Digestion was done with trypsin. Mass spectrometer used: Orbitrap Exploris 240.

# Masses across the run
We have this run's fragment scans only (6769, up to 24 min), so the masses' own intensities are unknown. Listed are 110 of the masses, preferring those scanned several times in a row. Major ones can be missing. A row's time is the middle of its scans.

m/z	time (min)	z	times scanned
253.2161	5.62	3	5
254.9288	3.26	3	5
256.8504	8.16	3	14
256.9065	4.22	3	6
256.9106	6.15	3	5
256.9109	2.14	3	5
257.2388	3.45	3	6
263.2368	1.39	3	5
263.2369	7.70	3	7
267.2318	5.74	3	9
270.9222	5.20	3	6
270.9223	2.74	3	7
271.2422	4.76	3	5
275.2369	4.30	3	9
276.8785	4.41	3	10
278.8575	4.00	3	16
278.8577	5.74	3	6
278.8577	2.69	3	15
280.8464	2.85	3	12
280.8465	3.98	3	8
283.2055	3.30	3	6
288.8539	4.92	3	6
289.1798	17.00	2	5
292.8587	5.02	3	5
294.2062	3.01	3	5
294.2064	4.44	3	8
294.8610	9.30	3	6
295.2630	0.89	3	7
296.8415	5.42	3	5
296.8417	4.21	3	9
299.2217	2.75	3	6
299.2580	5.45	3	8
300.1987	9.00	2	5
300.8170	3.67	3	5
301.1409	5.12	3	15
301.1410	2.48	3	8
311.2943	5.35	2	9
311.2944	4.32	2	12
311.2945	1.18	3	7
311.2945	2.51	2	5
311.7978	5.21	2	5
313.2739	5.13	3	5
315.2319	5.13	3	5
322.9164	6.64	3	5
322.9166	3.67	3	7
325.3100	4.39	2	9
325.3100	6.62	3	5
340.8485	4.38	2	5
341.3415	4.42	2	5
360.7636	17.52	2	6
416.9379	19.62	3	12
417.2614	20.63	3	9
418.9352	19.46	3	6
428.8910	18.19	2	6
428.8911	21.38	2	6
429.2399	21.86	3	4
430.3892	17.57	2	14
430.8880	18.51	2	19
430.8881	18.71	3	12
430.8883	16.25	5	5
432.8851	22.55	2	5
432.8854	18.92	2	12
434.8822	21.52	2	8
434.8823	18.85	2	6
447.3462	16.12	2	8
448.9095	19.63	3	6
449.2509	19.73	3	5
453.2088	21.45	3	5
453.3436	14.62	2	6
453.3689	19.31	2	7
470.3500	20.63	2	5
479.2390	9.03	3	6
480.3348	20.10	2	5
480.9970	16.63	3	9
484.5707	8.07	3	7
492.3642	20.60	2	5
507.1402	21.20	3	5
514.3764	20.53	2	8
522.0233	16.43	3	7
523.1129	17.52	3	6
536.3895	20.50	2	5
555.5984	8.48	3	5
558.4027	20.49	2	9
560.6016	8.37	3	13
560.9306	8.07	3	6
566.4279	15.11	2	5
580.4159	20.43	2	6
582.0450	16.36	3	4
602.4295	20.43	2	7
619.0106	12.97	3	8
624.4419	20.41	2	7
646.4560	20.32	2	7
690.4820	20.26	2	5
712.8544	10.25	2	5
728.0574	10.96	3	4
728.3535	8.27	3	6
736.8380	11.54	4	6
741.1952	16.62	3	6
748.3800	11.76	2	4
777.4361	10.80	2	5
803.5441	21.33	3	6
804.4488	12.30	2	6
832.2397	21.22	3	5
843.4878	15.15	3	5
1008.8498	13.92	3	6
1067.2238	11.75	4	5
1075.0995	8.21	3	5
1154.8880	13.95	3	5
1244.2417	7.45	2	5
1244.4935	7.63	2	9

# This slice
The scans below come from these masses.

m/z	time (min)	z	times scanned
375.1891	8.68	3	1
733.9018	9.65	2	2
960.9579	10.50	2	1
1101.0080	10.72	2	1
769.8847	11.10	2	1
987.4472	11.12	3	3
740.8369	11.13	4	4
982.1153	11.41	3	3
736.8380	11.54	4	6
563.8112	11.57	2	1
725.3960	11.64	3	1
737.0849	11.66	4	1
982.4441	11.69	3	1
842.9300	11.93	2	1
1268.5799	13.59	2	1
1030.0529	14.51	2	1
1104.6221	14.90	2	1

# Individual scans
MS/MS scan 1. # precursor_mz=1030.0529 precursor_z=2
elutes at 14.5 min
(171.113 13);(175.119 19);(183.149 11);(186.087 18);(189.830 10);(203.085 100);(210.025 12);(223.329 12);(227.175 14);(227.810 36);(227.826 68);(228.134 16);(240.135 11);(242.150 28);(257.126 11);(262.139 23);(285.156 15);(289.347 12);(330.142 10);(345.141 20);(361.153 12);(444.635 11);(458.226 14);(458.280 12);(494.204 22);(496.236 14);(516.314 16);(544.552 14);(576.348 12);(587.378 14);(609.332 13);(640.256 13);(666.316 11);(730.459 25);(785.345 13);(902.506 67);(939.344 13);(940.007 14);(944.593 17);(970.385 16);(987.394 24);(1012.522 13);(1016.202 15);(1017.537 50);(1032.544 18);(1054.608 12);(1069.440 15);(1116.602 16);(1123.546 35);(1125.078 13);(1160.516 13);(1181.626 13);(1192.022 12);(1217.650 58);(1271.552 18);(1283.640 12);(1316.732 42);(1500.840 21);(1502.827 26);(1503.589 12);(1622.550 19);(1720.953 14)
Assigned peaks:
262.139 y2+
1500.840 y13+
345.141 b3+
944.593 y8+
458.226 b4+
587.378 y5+
Sequences that fit: {"QDTLTAELENPFILLVDK": 0.90}

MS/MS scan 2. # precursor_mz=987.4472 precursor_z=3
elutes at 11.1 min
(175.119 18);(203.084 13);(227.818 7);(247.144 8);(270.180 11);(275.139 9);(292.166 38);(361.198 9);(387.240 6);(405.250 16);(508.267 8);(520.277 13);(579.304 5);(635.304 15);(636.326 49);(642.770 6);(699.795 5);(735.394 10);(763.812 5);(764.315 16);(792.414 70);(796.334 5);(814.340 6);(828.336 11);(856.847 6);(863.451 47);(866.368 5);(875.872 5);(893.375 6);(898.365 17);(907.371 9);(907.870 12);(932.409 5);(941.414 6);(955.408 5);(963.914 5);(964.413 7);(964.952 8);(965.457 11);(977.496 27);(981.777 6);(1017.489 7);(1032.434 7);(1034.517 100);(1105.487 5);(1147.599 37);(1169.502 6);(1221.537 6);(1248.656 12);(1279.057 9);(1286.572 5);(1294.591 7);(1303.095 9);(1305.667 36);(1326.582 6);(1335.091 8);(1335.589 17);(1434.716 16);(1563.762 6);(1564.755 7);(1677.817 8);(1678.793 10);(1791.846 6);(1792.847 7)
Assigned peaks:
1034.517 y10+
792.414 y7+
636.326 y5+
863.451 y8+
292.166 b2+
1147.599 y11+
1305.667 y13+
977.496 y9+
175.119 y1+
898.365 b15-H2O++
1335.589 y24++ iso1
405.250 b3+
1434.716 y14+
635.304 b5+
520.277 b4+
1248.656 y12+
907.870 b15++ iso1
965.457 y18++ iso1
828.336 b13++
735.394 y6+
361.198 y2+
275.139 b2-NH3+
1303.095 y24-CH4SO++
907.371 b15++
964.952 y18++
508.267 y3+
1335.091 y24++
1792.847 y17+ iso1
1032.434 b8+
1017.489 y10-NH3+
964.413 b16++ iso1
1564.755 y15+ iso1
981.777 precursor-NH3+++
856.847 b14++
1791.846 y17+
1169.502 b9+
1563.762 y15+
1326.582 y24-NH3++
387.240 b3-H2O+
763.812 b12++
955.408 b16-NH3++
963.914 b16++
579.304 y4+
Sequences that fit: {"YKLDDM[Oxidation]SYHNNEEGTLGNAGVGAFWR": 0.99}

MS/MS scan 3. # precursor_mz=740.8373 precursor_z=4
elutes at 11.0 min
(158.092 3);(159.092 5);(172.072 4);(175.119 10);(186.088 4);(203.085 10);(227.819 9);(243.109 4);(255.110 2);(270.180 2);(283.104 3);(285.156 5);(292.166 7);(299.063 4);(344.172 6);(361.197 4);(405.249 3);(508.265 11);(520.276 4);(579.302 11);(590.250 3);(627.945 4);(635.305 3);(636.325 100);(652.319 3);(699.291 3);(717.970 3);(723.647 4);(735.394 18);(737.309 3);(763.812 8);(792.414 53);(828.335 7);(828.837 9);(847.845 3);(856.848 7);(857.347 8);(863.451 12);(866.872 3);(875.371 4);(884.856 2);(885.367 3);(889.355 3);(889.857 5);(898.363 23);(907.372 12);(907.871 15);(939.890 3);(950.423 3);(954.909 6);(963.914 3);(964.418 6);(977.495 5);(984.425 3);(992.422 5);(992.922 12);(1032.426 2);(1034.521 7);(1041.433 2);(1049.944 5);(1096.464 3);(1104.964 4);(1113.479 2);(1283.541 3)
Same neutral mass as scan 2, in a different charge state and at about the same time. Recurring here: scan 2's y3+, y4+, y5+, y6+, y7+, y8+, y9+ and y10+.
Assigned peaks:
636.325 y5+
792.414 y7+
898.363 b15-H2O++
735.394 y6+
907.871 b15++ iso1
863.451 y8+
907.372 b15++
579.302 y4+
508.265 y3+
175.119 y1+
828.837 b13++ iso1
857.347 b14++ iso1
763.812 b12++
856.848 b14++
1034.521 y10+
828.335 b13++
292.166 b2+
954.909 b16-H2O++
964.418 b16++ iso1
344.172 y2-NH3+
977.495 y9+
992.422 b17++
159.092 Imm-W
285.156 int(LGN)
172.072 int(GN)
186.088 int(NA)
1104.964 b20-NH3++
361.197 y2+
723.647 b19+++
520.276 b4+
243.109 int(GNA)
635.305 b5+
158.092 y1-NH3+
699.291 b11++
963.914 b16++
405.249 b3+
847.845 b14-H2O++
1283.541 b10+
1113.479 b20++
1032.426 b8+
Sequences that fit: {"YKLDDM[Oxidation]SYHNNEEGTLGNAGVGAFWR": 0.99}

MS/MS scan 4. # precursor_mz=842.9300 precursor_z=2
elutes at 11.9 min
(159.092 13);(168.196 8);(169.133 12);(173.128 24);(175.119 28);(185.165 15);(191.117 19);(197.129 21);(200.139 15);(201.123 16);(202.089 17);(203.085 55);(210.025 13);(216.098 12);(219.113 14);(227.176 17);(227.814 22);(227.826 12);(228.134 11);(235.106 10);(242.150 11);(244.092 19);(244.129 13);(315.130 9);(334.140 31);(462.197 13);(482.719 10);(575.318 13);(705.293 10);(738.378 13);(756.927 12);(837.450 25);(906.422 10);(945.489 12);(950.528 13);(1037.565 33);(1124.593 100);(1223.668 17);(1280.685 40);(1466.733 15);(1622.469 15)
Assigned peaks:
1124.593 y10+
1280.685 y12+
1037.565 y9+
334.140 b3+
175.119 y1+
837.450 y7+
173.128 int(SI-CO)
191.117 a2+
244.092 int(DAG)
1223.668 y11+
201.123 int(SI)
1466.733 y14+
219.113 b2+
950.528 y8+
738.378 y6+
244.129 int(GVS)
575.318 y5+
462.197 b5+
228.134 int(AGV)
315.130 int(ADAG)
Sequences that fit: {"FADAGVSSIVYTDIAR": 0.99}

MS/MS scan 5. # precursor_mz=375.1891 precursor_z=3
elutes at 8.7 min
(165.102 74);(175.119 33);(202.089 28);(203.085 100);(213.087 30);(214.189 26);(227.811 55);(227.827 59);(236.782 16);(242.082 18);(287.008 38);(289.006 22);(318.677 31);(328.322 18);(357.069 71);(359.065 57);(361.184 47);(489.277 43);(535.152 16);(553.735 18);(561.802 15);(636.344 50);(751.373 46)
Assigned peaks:
636.344 y5+
361.184 y3+
751.373 y6+
489.277 y4+
175.119 y1+
318.677 y5++
Sequences that fit: {"FQPDFKADR": 0.99}

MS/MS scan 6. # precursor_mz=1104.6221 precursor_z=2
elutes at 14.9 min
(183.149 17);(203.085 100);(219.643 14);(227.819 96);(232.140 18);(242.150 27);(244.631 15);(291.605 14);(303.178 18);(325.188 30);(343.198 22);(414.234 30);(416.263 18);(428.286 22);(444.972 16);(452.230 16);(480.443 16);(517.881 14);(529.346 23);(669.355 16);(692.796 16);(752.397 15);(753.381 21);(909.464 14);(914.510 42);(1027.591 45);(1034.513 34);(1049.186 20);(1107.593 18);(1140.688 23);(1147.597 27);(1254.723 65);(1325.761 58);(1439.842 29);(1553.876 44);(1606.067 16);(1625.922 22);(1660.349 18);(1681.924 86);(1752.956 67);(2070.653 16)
Assigned peaks:
1681.924 y17+
1752.956 y18+
1254.723 y12+
1325.761 y13+
1027.591 y10+
1553.876 y15+
914.510 y9+
325.188 b4-H2O+
242.150 int(AGL)
529.346 y5+
1140.688 y11+
343.198 b4+
416.263 y4+
232.140 y2+
303.178 y3+
752.397 b9-H2O+
Sequences that fit: {"LTAGLAGADLANIINEAALLAGR": 0.99}

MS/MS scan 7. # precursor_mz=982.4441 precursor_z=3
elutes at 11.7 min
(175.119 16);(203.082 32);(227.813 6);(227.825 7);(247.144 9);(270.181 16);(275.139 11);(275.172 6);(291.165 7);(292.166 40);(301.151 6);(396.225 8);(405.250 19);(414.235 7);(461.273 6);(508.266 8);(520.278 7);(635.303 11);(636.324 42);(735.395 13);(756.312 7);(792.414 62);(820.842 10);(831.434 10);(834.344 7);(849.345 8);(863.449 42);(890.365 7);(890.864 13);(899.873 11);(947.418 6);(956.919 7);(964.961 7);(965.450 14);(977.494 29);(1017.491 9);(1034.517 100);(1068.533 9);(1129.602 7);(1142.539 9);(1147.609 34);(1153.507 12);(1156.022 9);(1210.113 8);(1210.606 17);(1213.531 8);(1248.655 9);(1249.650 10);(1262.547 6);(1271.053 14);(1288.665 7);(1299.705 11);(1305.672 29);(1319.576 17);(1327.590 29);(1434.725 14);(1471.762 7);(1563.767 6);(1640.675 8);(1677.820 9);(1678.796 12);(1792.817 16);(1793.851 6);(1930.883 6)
Against scan 2, this peptide measures about 15.01 Da lighter. Shared peaks include scan 2's y8+, y9+, y10+, y11+, y12+, y13+, y14+ and y15+. Moved by the same mass, divided by the ion's charge: scan 2's b12++ to 756.312, b13++ to 820.842, b14++ to 849.345, b15++ to 899.873, y24++ to 1327.590.
Assigned peaks:
1034.517 y10+
792.414 y7+
636.324 y5+
863.449 y8+
292.166 b2+
1147.609 y11+
977.494 y9+
1327.590 y24++
1305.672 y13+
405.250 b3+
175.119 y1+
1792.817 y17+
1271.053 y23++
1434.725 y14+
965.450 y18++
890.864 b15-H2O++
735.395 y6+
1153.507 b9+
1678.796 y16+
899.873 b15++
635.303 b5+
275.139 b2-NH3+
820.842 b13++
1249.650 y12+ iso1
1017.491 y10-NH3+
1156.022 y21++
1248.655 y12+
849.345 b14++
1213.531 y22++
1640.675 b13+
508.266 y3+
756.312 b12++
520.278 b4+
1288.665 y13-NH3+
956.919 y18-NH3++
1262.547 y23-NH3++
1563.767 y15+
947.418 b16-H2O++
Sequences that fit: {"YKLDDMSYHNN[Deamidated]EEGTLGNAGVGAFWR": 0.50, "YKLDDMSYHN[Deamidated]NEEGTLGNAGVGAFWR": 0.50}
The site of the modification is ambiguous.

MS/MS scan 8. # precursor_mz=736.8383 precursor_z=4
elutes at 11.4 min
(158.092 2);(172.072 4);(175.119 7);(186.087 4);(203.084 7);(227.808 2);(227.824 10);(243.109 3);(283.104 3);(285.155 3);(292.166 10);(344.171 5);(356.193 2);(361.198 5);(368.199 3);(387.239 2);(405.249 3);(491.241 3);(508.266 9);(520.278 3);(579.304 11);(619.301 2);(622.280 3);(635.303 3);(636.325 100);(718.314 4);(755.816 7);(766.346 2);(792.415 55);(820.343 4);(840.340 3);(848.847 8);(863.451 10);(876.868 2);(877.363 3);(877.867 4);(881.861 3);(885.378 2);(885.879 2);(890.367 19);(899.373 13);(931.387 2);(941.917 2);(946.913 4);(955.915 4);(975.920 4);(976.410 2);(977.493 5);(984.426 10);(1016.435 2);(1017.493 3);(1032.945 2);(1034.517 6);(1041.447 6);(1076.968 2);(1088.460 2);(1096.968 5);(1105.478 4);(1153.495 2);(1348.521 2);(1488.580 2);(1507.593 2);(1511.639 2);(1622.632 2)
Compared with scan 2, the neutral mass is about 16.00 Da lighter. The peaks in common include that scan's y2+, y3+, y4+, y5+, y7+, y8+, y9+ and y10+. Moved by the same mass, divided by the ion's charge: that scan's b8+ to 1016.435, b9+ to 1153.495, b12++ to 755.816, b13++ to 820.343, b14++ to 848.847.
Assigned peaks:
636.325 y5+
792.415 y7+
890.367 b15-H2O++
899.373 b15++
579.304 y4+
984.426 b17++
292.166 b2+
863.451 y8+
508.266 y3+
848.847 b14++
175.119 y1+
755.816 b12++
1041.447 b18++
1034.517 y10+
977.493 y9+
361.198 y2+
344.171 y2-NH3+
1096.968 b20-NH3++
172.072 int(GN)
820.343 b13++
1105.478 b20++
975.920 b17-NH3++
718.314 b19+++
946.913 b16-H2O++
955.915 b16++
186.087 int(NA)
405.249 b3+
285.155 int(LGN)
1017.493 y10-NH3+
635.303 b5+
520.278 b4+
368.199 y6++
840.340 b14-NH3++
243.109 int(GNA)
491.241 y3-NH3+
387.239 b3-H2O+
158.092 y1-NH3+
1153.495 b9+
619.301 y5-NH3+
766.346 b6+
1016.435 b8+
356.193 int(LGNA)
1076.968 b19++
1622.632 b13-NH3+
Sequences that fit: {"YKLDDMSYHNNEEGTLGNAGVGAFWR": 0.99}

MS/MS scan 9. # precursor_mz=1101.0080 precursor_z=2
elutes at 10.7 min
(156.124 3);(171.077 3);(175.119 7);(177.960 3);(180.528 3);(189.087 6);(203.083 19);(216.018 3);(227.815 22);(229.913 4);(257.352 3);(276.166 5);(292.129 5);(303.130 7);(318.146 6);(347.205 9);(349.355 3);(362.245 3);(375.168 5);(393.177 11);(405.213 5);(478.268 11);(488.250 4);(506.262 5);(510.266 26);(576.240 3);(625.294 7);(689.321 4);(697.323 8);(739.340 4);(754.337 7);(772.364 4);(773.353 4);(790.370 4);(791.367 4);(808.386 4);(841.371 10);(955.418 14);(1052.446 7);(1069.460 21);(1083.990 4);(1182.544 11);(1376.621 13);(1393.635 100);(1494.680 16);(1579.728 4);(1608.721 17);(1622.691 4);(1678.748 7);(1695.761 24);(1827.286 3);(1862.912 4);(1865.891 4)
Assigned peaks:
1393.635 y12+
510.266 y4+
1695.761 y15+
1069.460 y9+
1608.721 y14+
1494.680 y13+
955.418 y8+
1376.621 y12-NH3+
393.177 b4+
478.268 a5+
1182.544 y10+
841.371 y7+
347.205 y3+
697.323 y12++
754.337 y6+
625.294 y5+
303.130 int(SNT)
175.119 y1+
1678.748 y15-NH3+
189.087 b2+
318.146 b3-H2O+
375.168 b4-H2O+
506.262 b5+
405.213 int(SFGL)
276.166 y2+
292.129 int(SFG)
739.340 y13-NH3++
689.321 b7-H2O+
791.367 b8-NH3+
790.370 b8-H2O+
488.250 b5-H2O+
808.386 b8+
171.077 b2-H2O+
Sequences that fit: {"TSFGLSNTPNLNNSEDYATR": 0.99}

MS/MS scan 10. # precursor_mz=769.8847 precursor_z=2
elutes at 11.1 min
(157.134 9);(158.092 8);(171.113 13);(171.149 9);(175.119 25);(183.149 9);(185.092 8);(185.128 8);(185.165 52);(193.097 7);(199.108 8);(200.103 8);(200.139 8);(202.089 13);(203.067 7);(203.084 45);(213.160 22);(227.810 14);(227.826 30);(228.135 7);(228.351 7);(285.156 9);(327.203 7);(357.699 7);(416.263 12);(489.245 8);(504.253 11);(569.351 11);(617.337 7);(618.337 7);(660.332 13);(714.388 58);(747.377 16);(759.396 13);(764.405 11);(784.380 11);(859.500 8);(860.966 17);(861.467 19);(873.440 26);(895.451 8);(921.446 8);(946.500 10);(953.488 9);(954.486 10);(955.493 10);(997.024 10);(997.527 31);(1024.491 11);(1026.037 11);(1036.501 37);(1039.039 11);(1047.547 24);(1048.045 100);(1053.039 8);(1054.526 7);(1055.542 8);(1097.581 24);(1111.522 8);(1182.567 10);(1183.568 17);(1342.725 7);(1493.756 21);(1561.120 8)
Assigned peaks:
1036.501 y8+
873.440 y7+
175.119 y1+
1183.568 y9+
759.396 y6+
171.113 b2+
660.332 y5+
416.263 y3+
158.092 y1-NH3+
Sequences that fit: {"IGANFYNVEDQIR": 0.99}

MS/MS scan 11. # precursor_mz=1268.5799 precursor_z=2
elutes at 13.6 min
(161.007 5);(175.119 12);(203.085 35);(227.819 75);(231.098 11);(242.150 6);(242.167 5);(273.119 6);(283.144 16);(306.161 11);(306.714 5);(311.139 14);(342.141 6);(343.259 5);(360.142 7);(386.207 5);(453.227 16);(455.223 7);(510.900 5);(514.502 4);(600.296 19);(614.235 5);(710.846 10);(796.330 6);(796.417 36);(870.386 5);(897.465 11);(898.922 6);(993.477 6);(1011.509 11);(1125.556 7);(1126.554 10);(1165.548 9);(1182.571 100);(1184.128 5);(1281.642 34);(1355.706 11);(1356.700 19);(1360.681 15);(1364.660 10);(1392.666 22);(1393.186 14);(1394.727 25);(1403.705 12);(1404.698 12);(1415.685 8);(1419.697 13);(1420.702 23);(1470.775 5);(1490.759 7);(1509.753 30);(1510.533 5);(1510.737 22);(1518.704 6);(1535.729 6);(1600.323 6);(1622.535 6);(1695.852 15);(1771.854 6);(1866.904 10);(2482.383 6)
Assigned peaks:
1182.571 y10+
796.417 y6+
1281.642 y11+
1509.753 y13+
1394.727 y12+
600.296 y4+
283.144 a2+
453.227 y3+
1695.852 y14+
311.139 b2+
175.119 y1+
306.161 y2+
897.465 y7+
1011.509 y8+
231.098 int(TE)
1866.904 y16+
1126.554 y9+ iso1
1165.548 y10-NH3+
1125.556 y9+
360.142 int(TEE)
Sequences that fit: {"FYTEEGNWDLVGNNTPVFFMR": 0.99}

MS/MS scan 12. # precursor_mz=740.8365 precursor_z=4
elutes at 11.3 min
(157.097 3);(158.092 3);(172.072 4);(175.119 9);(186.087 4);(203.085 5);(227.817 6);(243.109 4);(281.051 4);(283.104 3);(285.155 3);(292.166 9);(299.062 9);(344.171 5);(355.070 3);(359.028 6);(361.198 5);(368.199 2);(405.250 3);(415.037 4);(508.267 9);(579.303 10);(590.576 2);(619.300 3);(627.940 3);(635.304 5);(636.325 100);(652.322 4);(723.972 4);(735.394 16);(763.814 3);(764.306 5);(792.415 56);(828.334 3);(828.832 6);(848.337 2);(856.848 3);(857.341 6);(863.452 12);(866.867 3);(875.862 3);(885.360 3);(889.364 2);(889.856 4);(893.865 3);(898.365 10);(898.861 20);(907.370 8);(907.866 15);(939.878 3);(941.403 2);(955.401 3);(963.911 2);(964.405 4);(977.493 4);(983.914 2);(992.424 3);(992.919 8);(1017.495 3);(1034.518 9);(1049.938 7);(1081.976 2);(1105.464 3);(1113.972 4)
Same neutral mass as scan 2, in a different charge state and at about the same time. The peaks in common include that scan's y3+, y4+, y5+, y6+, y7+, y8+, y9+ and y10+.
Assigned peaks:
636.325 y5+
792.415 y7+
898.861 b15-NH3++
735.394 y6+
907.866 b15++ iso1
863.452 y8+
898.365 b15-H2O++
579.303 y4+
508.267 y3+
175.119 y1+
292.166 b2+
1034.518 y10+
907.370 b15++
857.341 b14++ iso1
361.198 y2+
344.171 y2-NH3+
635.304 b5+
964.405 b16++ iso1
977.493 y9+
186.087 int(NA)
172.072 int(GN)
243.109 int(GNA)
763.814 b12++
405.250 b3+
856.848 b14++
1017.495 y10-NH3+
619.300 y5-NH3+
992.424 b17++
828.334 b13++
955.401 b16-NH3++
158.092 y1-NH3+
285.155 int(LGN)
157.097 int(GV)
368.199 y6++
963.911 b16++
848.337 b14-NH3++
983.914 b17-NH3++
Sequences that fit: {"YKLDDM[Oxidation]SYHNNEEGTLGNAGVGAFWR": 0.98}

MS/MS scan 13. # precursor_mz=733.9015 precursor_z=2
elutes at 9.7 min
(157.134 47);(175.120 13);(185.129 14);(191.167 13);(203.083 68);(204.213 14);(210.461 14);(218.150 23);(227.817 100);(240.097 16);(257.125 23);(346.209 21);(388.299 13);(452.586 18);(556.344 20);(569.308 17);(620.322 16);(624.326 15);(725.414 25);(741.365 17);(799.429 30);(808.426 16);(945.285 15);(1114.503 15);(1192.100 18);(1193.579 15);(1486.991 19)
Assigned peaks:
157.134 a2+
799.429 y7+
346.209 y3+
556.344 y5+
569.308 b5+
185.129 b2+
Sequences that fit: {"AIQQQVENPLAQK": 0.90}

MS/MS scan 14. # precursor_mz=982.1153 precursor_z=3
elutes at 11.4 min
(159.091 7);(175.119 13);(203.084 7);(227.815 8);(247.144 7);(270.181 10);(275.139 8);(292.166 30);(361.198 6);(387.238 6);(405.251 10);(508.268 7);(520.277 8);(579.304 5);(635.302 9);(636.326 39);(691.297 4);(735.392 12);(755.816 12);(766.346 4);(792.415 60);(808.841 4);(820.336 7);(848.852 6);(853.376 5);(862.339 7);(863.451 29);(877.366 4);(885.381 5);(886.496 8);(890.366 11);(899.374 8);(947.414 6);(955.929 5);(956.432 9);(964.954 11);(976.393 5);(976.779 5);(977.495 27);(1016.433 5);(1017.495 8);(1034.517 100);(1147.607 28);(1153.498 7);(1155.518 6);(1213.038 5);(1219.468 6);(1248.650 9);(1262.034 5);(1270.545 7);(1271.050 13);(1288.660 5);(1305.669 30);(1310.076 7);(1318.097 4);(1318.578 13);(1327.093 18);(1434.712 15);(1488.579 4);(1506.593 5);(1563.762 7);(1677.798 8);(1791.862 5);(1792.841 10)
The same neutral mass as scan 8, at another charge and at about the same time. The peaks in common include scan 8's y2+, y3+, y4+, y5+, y7+, y8+, y9+ and y10+.
Assigned peaks:
1034.517 y10+
792.415 y7+
636.326 y5+
292.166 b2+
1305.669 y13+
863.451 y8+
1147.607 y11+
977.495 y9+
1327.093 y24++
1434.712 y14+
175.119 y1+
1271.050 y23++ iso1
1318.578 y24-NH3++
735.392 y6+
755.816 b12++
890.366 b15-H2O++
964.954 y18++
405.251 b3+
956.432 y18-NH3++
635.302 b5+
1248.650 y12+
520.277 b4+
1677.798 y16+
899.374 b15++
275.139 b2-NH3+
1017.495 y10-NH3+
508.268 y3+
1563.762 y15+
820.336 b13++
159.091 Imm-W
1270.545 y23++
1153.498 b9+
848.852 b14++
361.198 y2+
387.238 b3-H2O+
1155.518 y21++
1262.034 y23-NH3++
1016.433 b8+
853.376 b7+
579.304 y4+
1213.038 y22++
691.297 b11++
1318.097 y24-H2O++
766.346 b6+
Sequences that fit: {"YKLDDMSYHNNEEGTLGNAGVGAFWR": 0.99}

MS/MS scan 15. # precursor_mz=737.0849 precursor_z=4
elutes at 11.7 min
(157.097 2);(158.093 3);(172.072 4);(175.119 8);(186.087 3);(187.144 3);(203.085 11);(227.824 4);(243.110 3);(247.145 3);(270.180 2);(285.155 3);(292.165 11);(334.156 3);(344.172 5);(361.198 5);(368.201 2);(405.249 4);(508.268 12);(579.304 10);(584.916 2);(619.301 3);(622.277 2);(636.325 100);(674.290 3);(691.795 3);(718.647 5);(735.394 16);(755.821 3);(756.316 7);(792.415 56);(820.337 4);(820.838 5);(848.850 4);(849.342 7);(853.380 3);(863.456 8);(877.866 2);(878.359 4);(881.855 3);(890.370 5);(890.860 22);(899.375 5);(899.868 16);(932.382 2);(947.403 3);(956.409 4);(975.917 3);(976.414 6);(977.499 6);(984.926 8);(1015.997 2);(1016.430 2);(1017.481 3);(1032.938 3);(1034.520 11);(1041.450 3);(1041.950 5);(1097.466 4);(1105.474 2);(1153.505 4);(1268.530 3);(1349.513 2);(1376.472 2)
Against scan 8, this peptide measures about 0.99 Da heavier. Shared peaks include that scan's y3+, y4+, y5+, y6++, y7+, y8+, y9+ and y10+. Moved by the same mass, divided by the ion's charge: scan 8's b12++ to 756.316, b13++ to 820.838, b14++ to 849.342, b15++ to 899.868, b16++ to 956.409.
Assigned peaks:
636.325 y5+
792.415 y7+
890.860 b15-H2O++
735.394 y6+
899.868 b15++
508.268 y3+
1034.520 y10+
292.165 b2+
579.304 y4+
863.456 y8+
175.119 y1+
984.926 b17++
849.342 b14++
756.316 b12++
977.499 y9+
976.414 b17-NH3++
820.838 b13++
361.198 y2+
718.647 b19+++
1041.950 b18++
344.172 y2-NH3+
405.249 b3+
172.072 int(GN)
1153.505 b9+
1097.466 b20-NH3++
956.409 b16++
243.110 int(GNA)
186.087 int(NA)
285.155 int(LGN)
158.093 y1-NH3+
691.795 b11++
619.301 y5-NH3+
947.403 b16-H2O++
1268.530 b10+
334.156 int(FW)
853.380 b7+
975.917 b17-H2O++
1032.938 b18-H2O++
1017.481 y10-NH3+
368.201 y6++
1016.430 b8+
157.097 int(GV)
Sequences that fit: {"YKLDDMSYHN[Deamidated]NEEGTLGNAGVGAFWR": 0.85, "YKLDDMSYHNN[Deamidated]EEGTLGNAGVGAFWR": 0.15}
The site of the modification is ambiguous.

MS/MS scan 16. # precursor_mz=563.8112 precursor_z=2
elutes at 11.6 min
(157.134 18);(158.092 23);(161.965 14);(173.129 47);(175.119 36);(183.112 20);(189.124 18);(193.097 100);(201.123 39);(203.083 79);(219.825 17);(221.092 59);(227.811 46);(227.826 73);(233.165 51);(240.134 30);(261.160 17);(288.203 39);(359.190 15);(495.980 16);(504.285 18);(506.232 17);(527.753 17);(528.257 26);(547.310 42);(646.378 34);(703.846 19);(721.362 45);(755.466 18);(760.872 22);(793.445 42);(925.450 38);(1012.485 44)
Assigned peaks:
193.097 a2+
203.083 b2-H2O+
221.092 b2+
547.310 y5+
793.445 y7+
646.378 y6+
504.285 int(FVKE)
189.124 y2+
359.190 int(KET)
Sequences that fit: {"GYLFVKETGL": 0.90}

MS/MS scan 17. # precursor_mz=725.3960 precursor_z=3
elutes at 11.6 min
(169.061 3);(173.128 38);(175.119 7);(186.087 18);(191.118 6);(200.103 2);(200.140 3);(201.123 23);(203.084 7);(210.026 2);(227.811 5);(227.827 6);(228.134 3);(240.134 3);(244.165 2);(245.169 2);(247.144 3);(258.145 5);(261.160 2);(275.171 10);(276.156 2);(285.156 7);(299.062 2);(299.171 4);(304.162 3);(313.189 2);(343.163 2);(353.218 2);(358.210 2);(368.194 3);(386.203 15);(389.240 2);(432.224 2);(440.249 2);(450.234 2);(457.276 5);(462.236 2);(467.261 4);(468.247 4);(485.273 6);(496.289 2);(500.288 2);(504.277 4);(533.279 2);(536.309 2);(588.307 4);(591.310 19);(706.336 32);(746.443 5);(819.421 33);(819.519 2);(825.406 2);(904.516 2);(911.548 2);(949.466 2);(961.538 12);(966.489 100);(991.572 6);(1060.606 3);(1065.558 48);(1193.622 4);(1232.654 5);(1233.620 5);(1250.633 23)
Assigned peaks:
175.119 y1+
991.572 y9+
496.289 y9++
Sequences that fit: {"MNEAIAQIQALPAIHGEIVR": 0.60}
Apparently also in the isolation window: SLGQVFIDSSIER (2+, m/z 725.88): b2+ 201.123, b3+ 258.145, y2+ 304.162, b4+ 386.203, b5+ 485.273, y4+ 504.277, y5+ 591.310, y6+ 706.336, y7+ 819.421, y8+ 966.489, y9+ 1065.558, y10+ 1193.622, y11+ 1250.633

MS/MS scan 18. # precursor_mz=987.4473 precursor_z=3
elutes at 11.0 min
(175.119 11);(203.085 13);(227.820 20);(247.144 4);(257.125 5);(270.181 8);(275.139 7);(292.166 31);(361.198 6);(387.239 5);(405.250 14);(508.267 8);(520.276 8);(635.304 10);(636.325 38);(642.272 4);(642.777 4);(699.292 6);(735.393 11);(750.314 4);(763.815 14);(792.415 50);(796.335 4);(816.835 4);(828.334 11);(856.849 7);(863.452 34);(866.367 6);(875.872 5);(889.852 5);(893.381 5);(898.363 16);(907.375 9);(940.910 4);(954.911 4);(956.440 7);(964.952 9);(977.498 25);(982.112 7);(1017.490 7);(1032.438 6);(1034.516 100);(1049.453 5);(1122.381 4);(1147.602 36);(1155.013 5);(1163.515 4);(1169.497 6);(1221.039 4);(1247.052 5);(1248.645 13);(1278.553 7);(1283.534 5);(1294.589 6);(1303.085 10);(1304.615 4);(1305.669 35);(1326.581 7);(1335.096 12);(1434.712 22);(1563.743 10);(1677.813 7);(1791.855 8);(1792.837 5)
Same neutral mass as scan 3, in a different charge state and at about the same time. Shared peaks include that scan's y2+, y3+, y5+, y6+, y7+, y8+, y9+ and y10+.
Assigned peaks:
1034.516 y10+
792.415 y7+
636.325 y5+
1147.602 y11+
1305.669 y13+
863.452 y8+
292.166 b2+
977.498 y9+
1434.712 y14+
898.363 b15-H2O++
763.815 b12++
405.250 b3+
1248.645 y12+
1335.096 y24++
735.393 y6+
175.119 y1+
828.334 b13++
1563.743 y15+
635.304 b5+
1303.085 y24-CH4SO++
907.375 b15++
964.952 y18++
520.276 b4+
1791.855 y17+
508.267 y3+
1326.581 y24-NH3++
1278.553 y23++
956.440 y18-NH3++
275.139 b2-NH3+
856.849 b14++
1677.813 y16+
1017.490 y10-NH3+
1032.438 b8+
361.198 y2+
699.292 b11++
1169.497 b9+
1283.534 b10+
387.239 b3-H2O+
1155.013 y21-NH3++
1049.453 b18++
1163.515 y21++
642.777 b10++ iso1
1221.039 y22++
954.911 b16-H2O++
642.272 b10++
Sequences that fit: {"YKLDDM[Oxidation]SYHNNEEGTLGNAGVGAFWR": 0.99}

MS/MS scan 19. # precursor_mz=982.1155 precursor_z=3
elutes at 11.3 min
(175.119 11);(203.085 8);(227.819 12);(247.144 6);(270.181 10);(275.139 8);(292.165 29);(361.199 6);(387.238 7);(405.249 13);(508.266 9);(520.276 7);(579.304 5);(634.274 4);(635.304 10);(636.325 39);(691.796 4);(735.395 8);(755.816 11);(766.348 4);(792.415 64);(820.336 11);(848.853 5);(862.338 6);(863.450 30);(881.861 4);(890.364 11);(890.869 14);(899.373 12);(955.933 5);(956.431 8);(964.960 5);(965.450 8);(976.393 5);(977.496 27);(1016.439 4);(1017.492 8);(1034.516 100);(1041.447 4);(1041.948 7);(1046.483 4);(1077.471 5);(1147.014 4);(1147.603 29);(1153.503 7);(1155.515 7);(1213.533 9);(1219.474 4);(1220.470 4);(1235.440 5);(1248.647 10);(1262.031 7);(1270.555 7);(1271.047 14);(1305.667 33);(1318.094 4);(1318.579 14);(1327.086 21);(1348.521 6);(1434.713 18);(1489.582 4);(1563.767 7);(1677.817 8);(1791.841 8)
The same neutral mass as scan 8, in a different charge state and at about the same time. Shared peaks include that scan's y2+, y3+, y4+, y5+, y7+, y8+, y9+ and y10+.
Assigned peaks:
1034.516 y10+
792.415 y7+
636.325 y5+
1305.667 y13+
863.450 y8+
292.165 b2+
1147.603 y11+
977.496 y9+
1327.086 y24++
1434.713 y14+
890.869 b15-NH3++
1318.579 y24-NH3++
1271.047 y23++ iso1
405.249 b3+
899.373 b15++
755.816 b12++
175.119 y1+
890.364 b15-H2O++
820.336 b13++
1248.647 y12+
635.304 b5+
508.266 y3+
1017.492 y10-NH3+
1791.841 y17+
275.139 b2-NH3+
956.431 y18-NH3++
735.395 y6+
1153.503 b9+
1155.515 y21++
1262.031 y23-NH3++
387.238 b3-H2O+
520.276 b4+
1563.767 y15+
1041.948 b18++ iso1
1270.555 y23++
361.199 y2+
848.853 b14++
964.960 y18++
579.304 y4+
1147.014 y21-NH3++
1046.483 y19++
766.348 b6+
1041.447 b18++
1016.439 b8+
634.274 b10++
1318.094 y24-H2O++
Sequences that fit: {"YKLDDMSYHNNEEGTLGNAGVGAFWR": 0.99}

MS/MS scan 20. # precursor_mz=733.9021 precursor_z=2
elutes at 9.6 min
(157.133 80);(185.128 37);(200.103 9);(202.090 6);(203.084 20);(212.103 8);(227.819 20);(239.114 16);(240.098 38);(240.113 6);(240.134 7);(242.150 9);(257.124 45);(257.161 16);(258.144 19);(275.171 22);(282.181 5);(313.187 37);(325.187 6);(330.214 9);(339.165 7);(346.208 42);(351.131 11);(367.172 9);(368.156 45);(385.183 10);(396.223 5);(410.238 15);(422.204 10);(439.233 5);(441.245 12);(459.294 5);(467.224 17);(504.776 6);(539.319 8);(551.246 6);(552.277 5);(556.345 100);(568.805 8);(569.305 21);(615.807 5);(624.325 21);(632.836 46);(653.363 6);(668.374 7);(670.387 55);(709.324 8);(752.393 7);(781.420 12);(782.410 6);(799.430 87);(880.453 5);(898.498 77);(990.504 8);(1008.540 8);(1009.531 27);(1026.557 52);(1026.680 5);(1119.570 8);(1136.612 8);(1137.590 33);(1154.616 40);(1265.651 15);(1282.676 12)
The same precursor as scan 13 and at about the same time. Shared peaks include that scan's b2+, b5+, y3+, y5+ and y7+.
Assigned peaks:
556.345 y5+
799.430 y7+
157.133 a2+
898.498 y8+
670.387 y6+
1026.557 y9+
632.836 y11-H2O++
257.124 int(QQ)
346.208 y3+
1154.616 y10+
185.128 b2+
313.187 b3+
1137.590 y10-NH3+
1009.531 y9-NH3+
275.171 y2+
569.305 b5+
258.144 y2-NH3+
257.161 y2-H2O+
410.238 int(PLAQ)
1265.651 y11-NH3+
781.420 y7-H2O+
441.245 b4+
1282.676 y11+
385.183 int(QQQ)
200.103 int(AQ)
242.150 int(IQ)
212.103 int(NP)
1136.612 y10-H2O+
1008.540 y9-H2O+
539.319 y5-NH3+
568.805 y10-H2O++
990.504 b9-H2O+
668.374 b6+
653.363 y6-NH3+
782.410 y7-NH3+
325.187 int(NPL)
504.776 y9-H2O++
459.294 y4+
552.277 b5-NH3+
282.181 int(PLA)
396.223 int(NPLA)
Sequences that fit: {"AIQQQVENPLAQK": 0.99}

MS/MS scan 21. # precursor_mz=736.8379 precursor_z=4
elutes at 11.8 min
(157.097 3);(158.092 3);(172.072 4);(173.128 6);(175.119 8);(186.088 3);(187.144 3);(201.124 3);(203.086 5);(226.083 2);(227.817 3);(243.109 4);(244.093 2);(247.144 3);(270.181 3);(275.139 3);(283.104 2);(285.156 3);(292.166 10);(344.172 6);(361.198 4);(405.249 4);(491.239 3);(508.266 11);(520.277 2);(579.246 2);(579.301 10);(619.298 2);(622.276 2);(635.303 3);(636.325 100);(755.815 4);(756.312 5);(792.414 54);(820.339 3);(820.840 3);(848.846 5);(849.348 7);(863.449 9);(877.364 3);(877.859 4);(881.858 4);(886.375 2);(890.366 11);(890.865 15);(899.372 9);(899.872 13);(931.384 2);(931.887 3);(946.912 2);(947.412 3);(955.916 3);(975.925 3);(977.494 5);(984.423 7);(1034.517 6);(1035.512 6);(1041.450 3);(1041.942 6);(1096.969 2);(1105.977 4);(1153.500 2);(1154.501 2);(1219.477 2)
The same neutral mass as scan 14, in a different charge state and at about the same time. The peaks in common include scan 14's y2+, y3+, y4+, y5+, y7+, y8+, y9+ and y10+.
Assigned peaks:
636.325 y5+
792.414 y7+
890.865 b15-NH3++
899.872 b15++ iso1
508.266 y3+
890.366 b15-H2O++
292.166 b2+
579.301 y4+
899.372 b15++
863.449 y8+
175.119 y1+
984.423 b17++
849.348 b14++ iso1
1035.512 y10+ iso1
1034.517 y10+
344.172 y2-NH3+
848.846 b14++
756.312 b12++ iso1
977.494 y9+
755.815 b12++
172.072 int(GN)
405.249 b3+
361.198 y2+
243.109 int(GNA)
947.412 b16-H2O++ iso1
285.156 int(LGN)
186.088 int(NA)
820.840 b13++ iso1
955.916 b16++
635.303 b5+
275.139 b2-NH3+
158.092 y1-NH3+
1041.450 b18++
820.339 b13++
491.239 y3-NH3+
157.097 int(GV)
520.277 b4+
244.093 int(NE)
1096.969 b20-NH3++
226.083 int(NE-H2O)
1154.501 b9+ iso1
1153.500 b9+
946.912 b16-H2O++
619.298 y5-NH3+
Sequences that fit: {"YKLDDMSYHNNEEGTLGNAGVGAFWR": 0.99}

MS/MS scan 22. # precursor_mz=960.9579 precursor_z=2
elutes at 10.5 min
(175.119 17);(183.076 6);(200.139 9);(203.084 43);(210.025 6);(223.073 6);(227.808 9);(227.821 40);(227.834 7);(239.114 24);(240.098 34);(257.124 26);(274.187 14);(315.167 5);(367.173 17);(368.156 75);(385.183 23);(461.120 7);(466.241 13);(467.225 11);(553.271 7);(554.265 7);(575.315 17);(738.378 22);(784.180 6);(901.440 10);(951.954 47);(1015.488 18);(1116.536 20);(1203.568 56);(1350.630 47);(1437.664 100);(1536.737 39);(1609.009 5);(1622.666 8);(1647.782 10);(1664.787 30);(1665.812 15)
Assigned peaks:
1437.664 y12+
368.156 b3-NH3+
1203.568 y10+
951.954 precursor-H2O++
1350.630 y11+
1536.737 y13+
240.098 b2-NH3+
1664.787 y14+
257.124 b2+
239.114 b2-H2O+
385.183 b3+
738.378 y6+
1116.536 y9+
1015.488 y8+
367.173 b3-H2O+
175.119 y1+
575.315 y5+
274.187 y2+
466.241 b4-H2O+
467.225 b4-NH3+
901.440 y7+
1647.782 y14-NH3+
553.271 b5-H2O+
315.167 int(QVS)
Sequences that fit: {"QQQVSFSTNYYATEVR": 0.99}

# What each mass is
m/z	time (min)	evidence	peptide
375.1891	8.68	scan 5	FQPDFKADR
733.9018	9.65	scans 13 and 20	AIQQQVENPLAQK
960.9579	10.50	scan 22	QQQVSFSTNYYATEVR
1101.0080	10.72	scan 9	TSFGLSNTPNLNNSEDYATR
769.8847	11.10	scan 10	IGANFYNVEDQIR
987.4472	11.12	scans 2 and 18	YKLDDM[Oxidation]SYHNNEEGTLGNAGVGAFWR
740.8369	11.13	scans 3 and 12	YKLDDM[Oxidation]SYHNNEEGTLGNAGVGAFWR
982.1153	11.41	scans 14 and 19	YKLDDMSYHNNEEGTLGNAGVGAFWR
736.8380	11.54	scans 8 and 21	YKLDDMSYHNNEEGTLGNAGVGAFWR
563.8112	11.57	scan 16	GYLFVKETGL
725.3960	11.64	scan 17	MNEAIAQIQALPAIHGEIVR (uncertain)
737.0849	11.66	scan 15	YKLDDMSYHN[Deamidated]NEEGTLGNAGVGAFWR (site uncertain)
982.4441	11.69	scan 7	YKLDDMSYHNN[Deamidated]EEGTLGNAGVGAFWR (site uncertain)
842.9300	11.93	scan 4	FADAGVSSIVYTDIAR
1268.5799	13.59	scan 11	FYTEEGNWDLVGNNTPVFFMR
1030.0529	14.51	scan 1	QDTLTAELENPFILLVDK
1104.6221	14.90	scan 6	LTAGLAGADLANIINEAALLAGR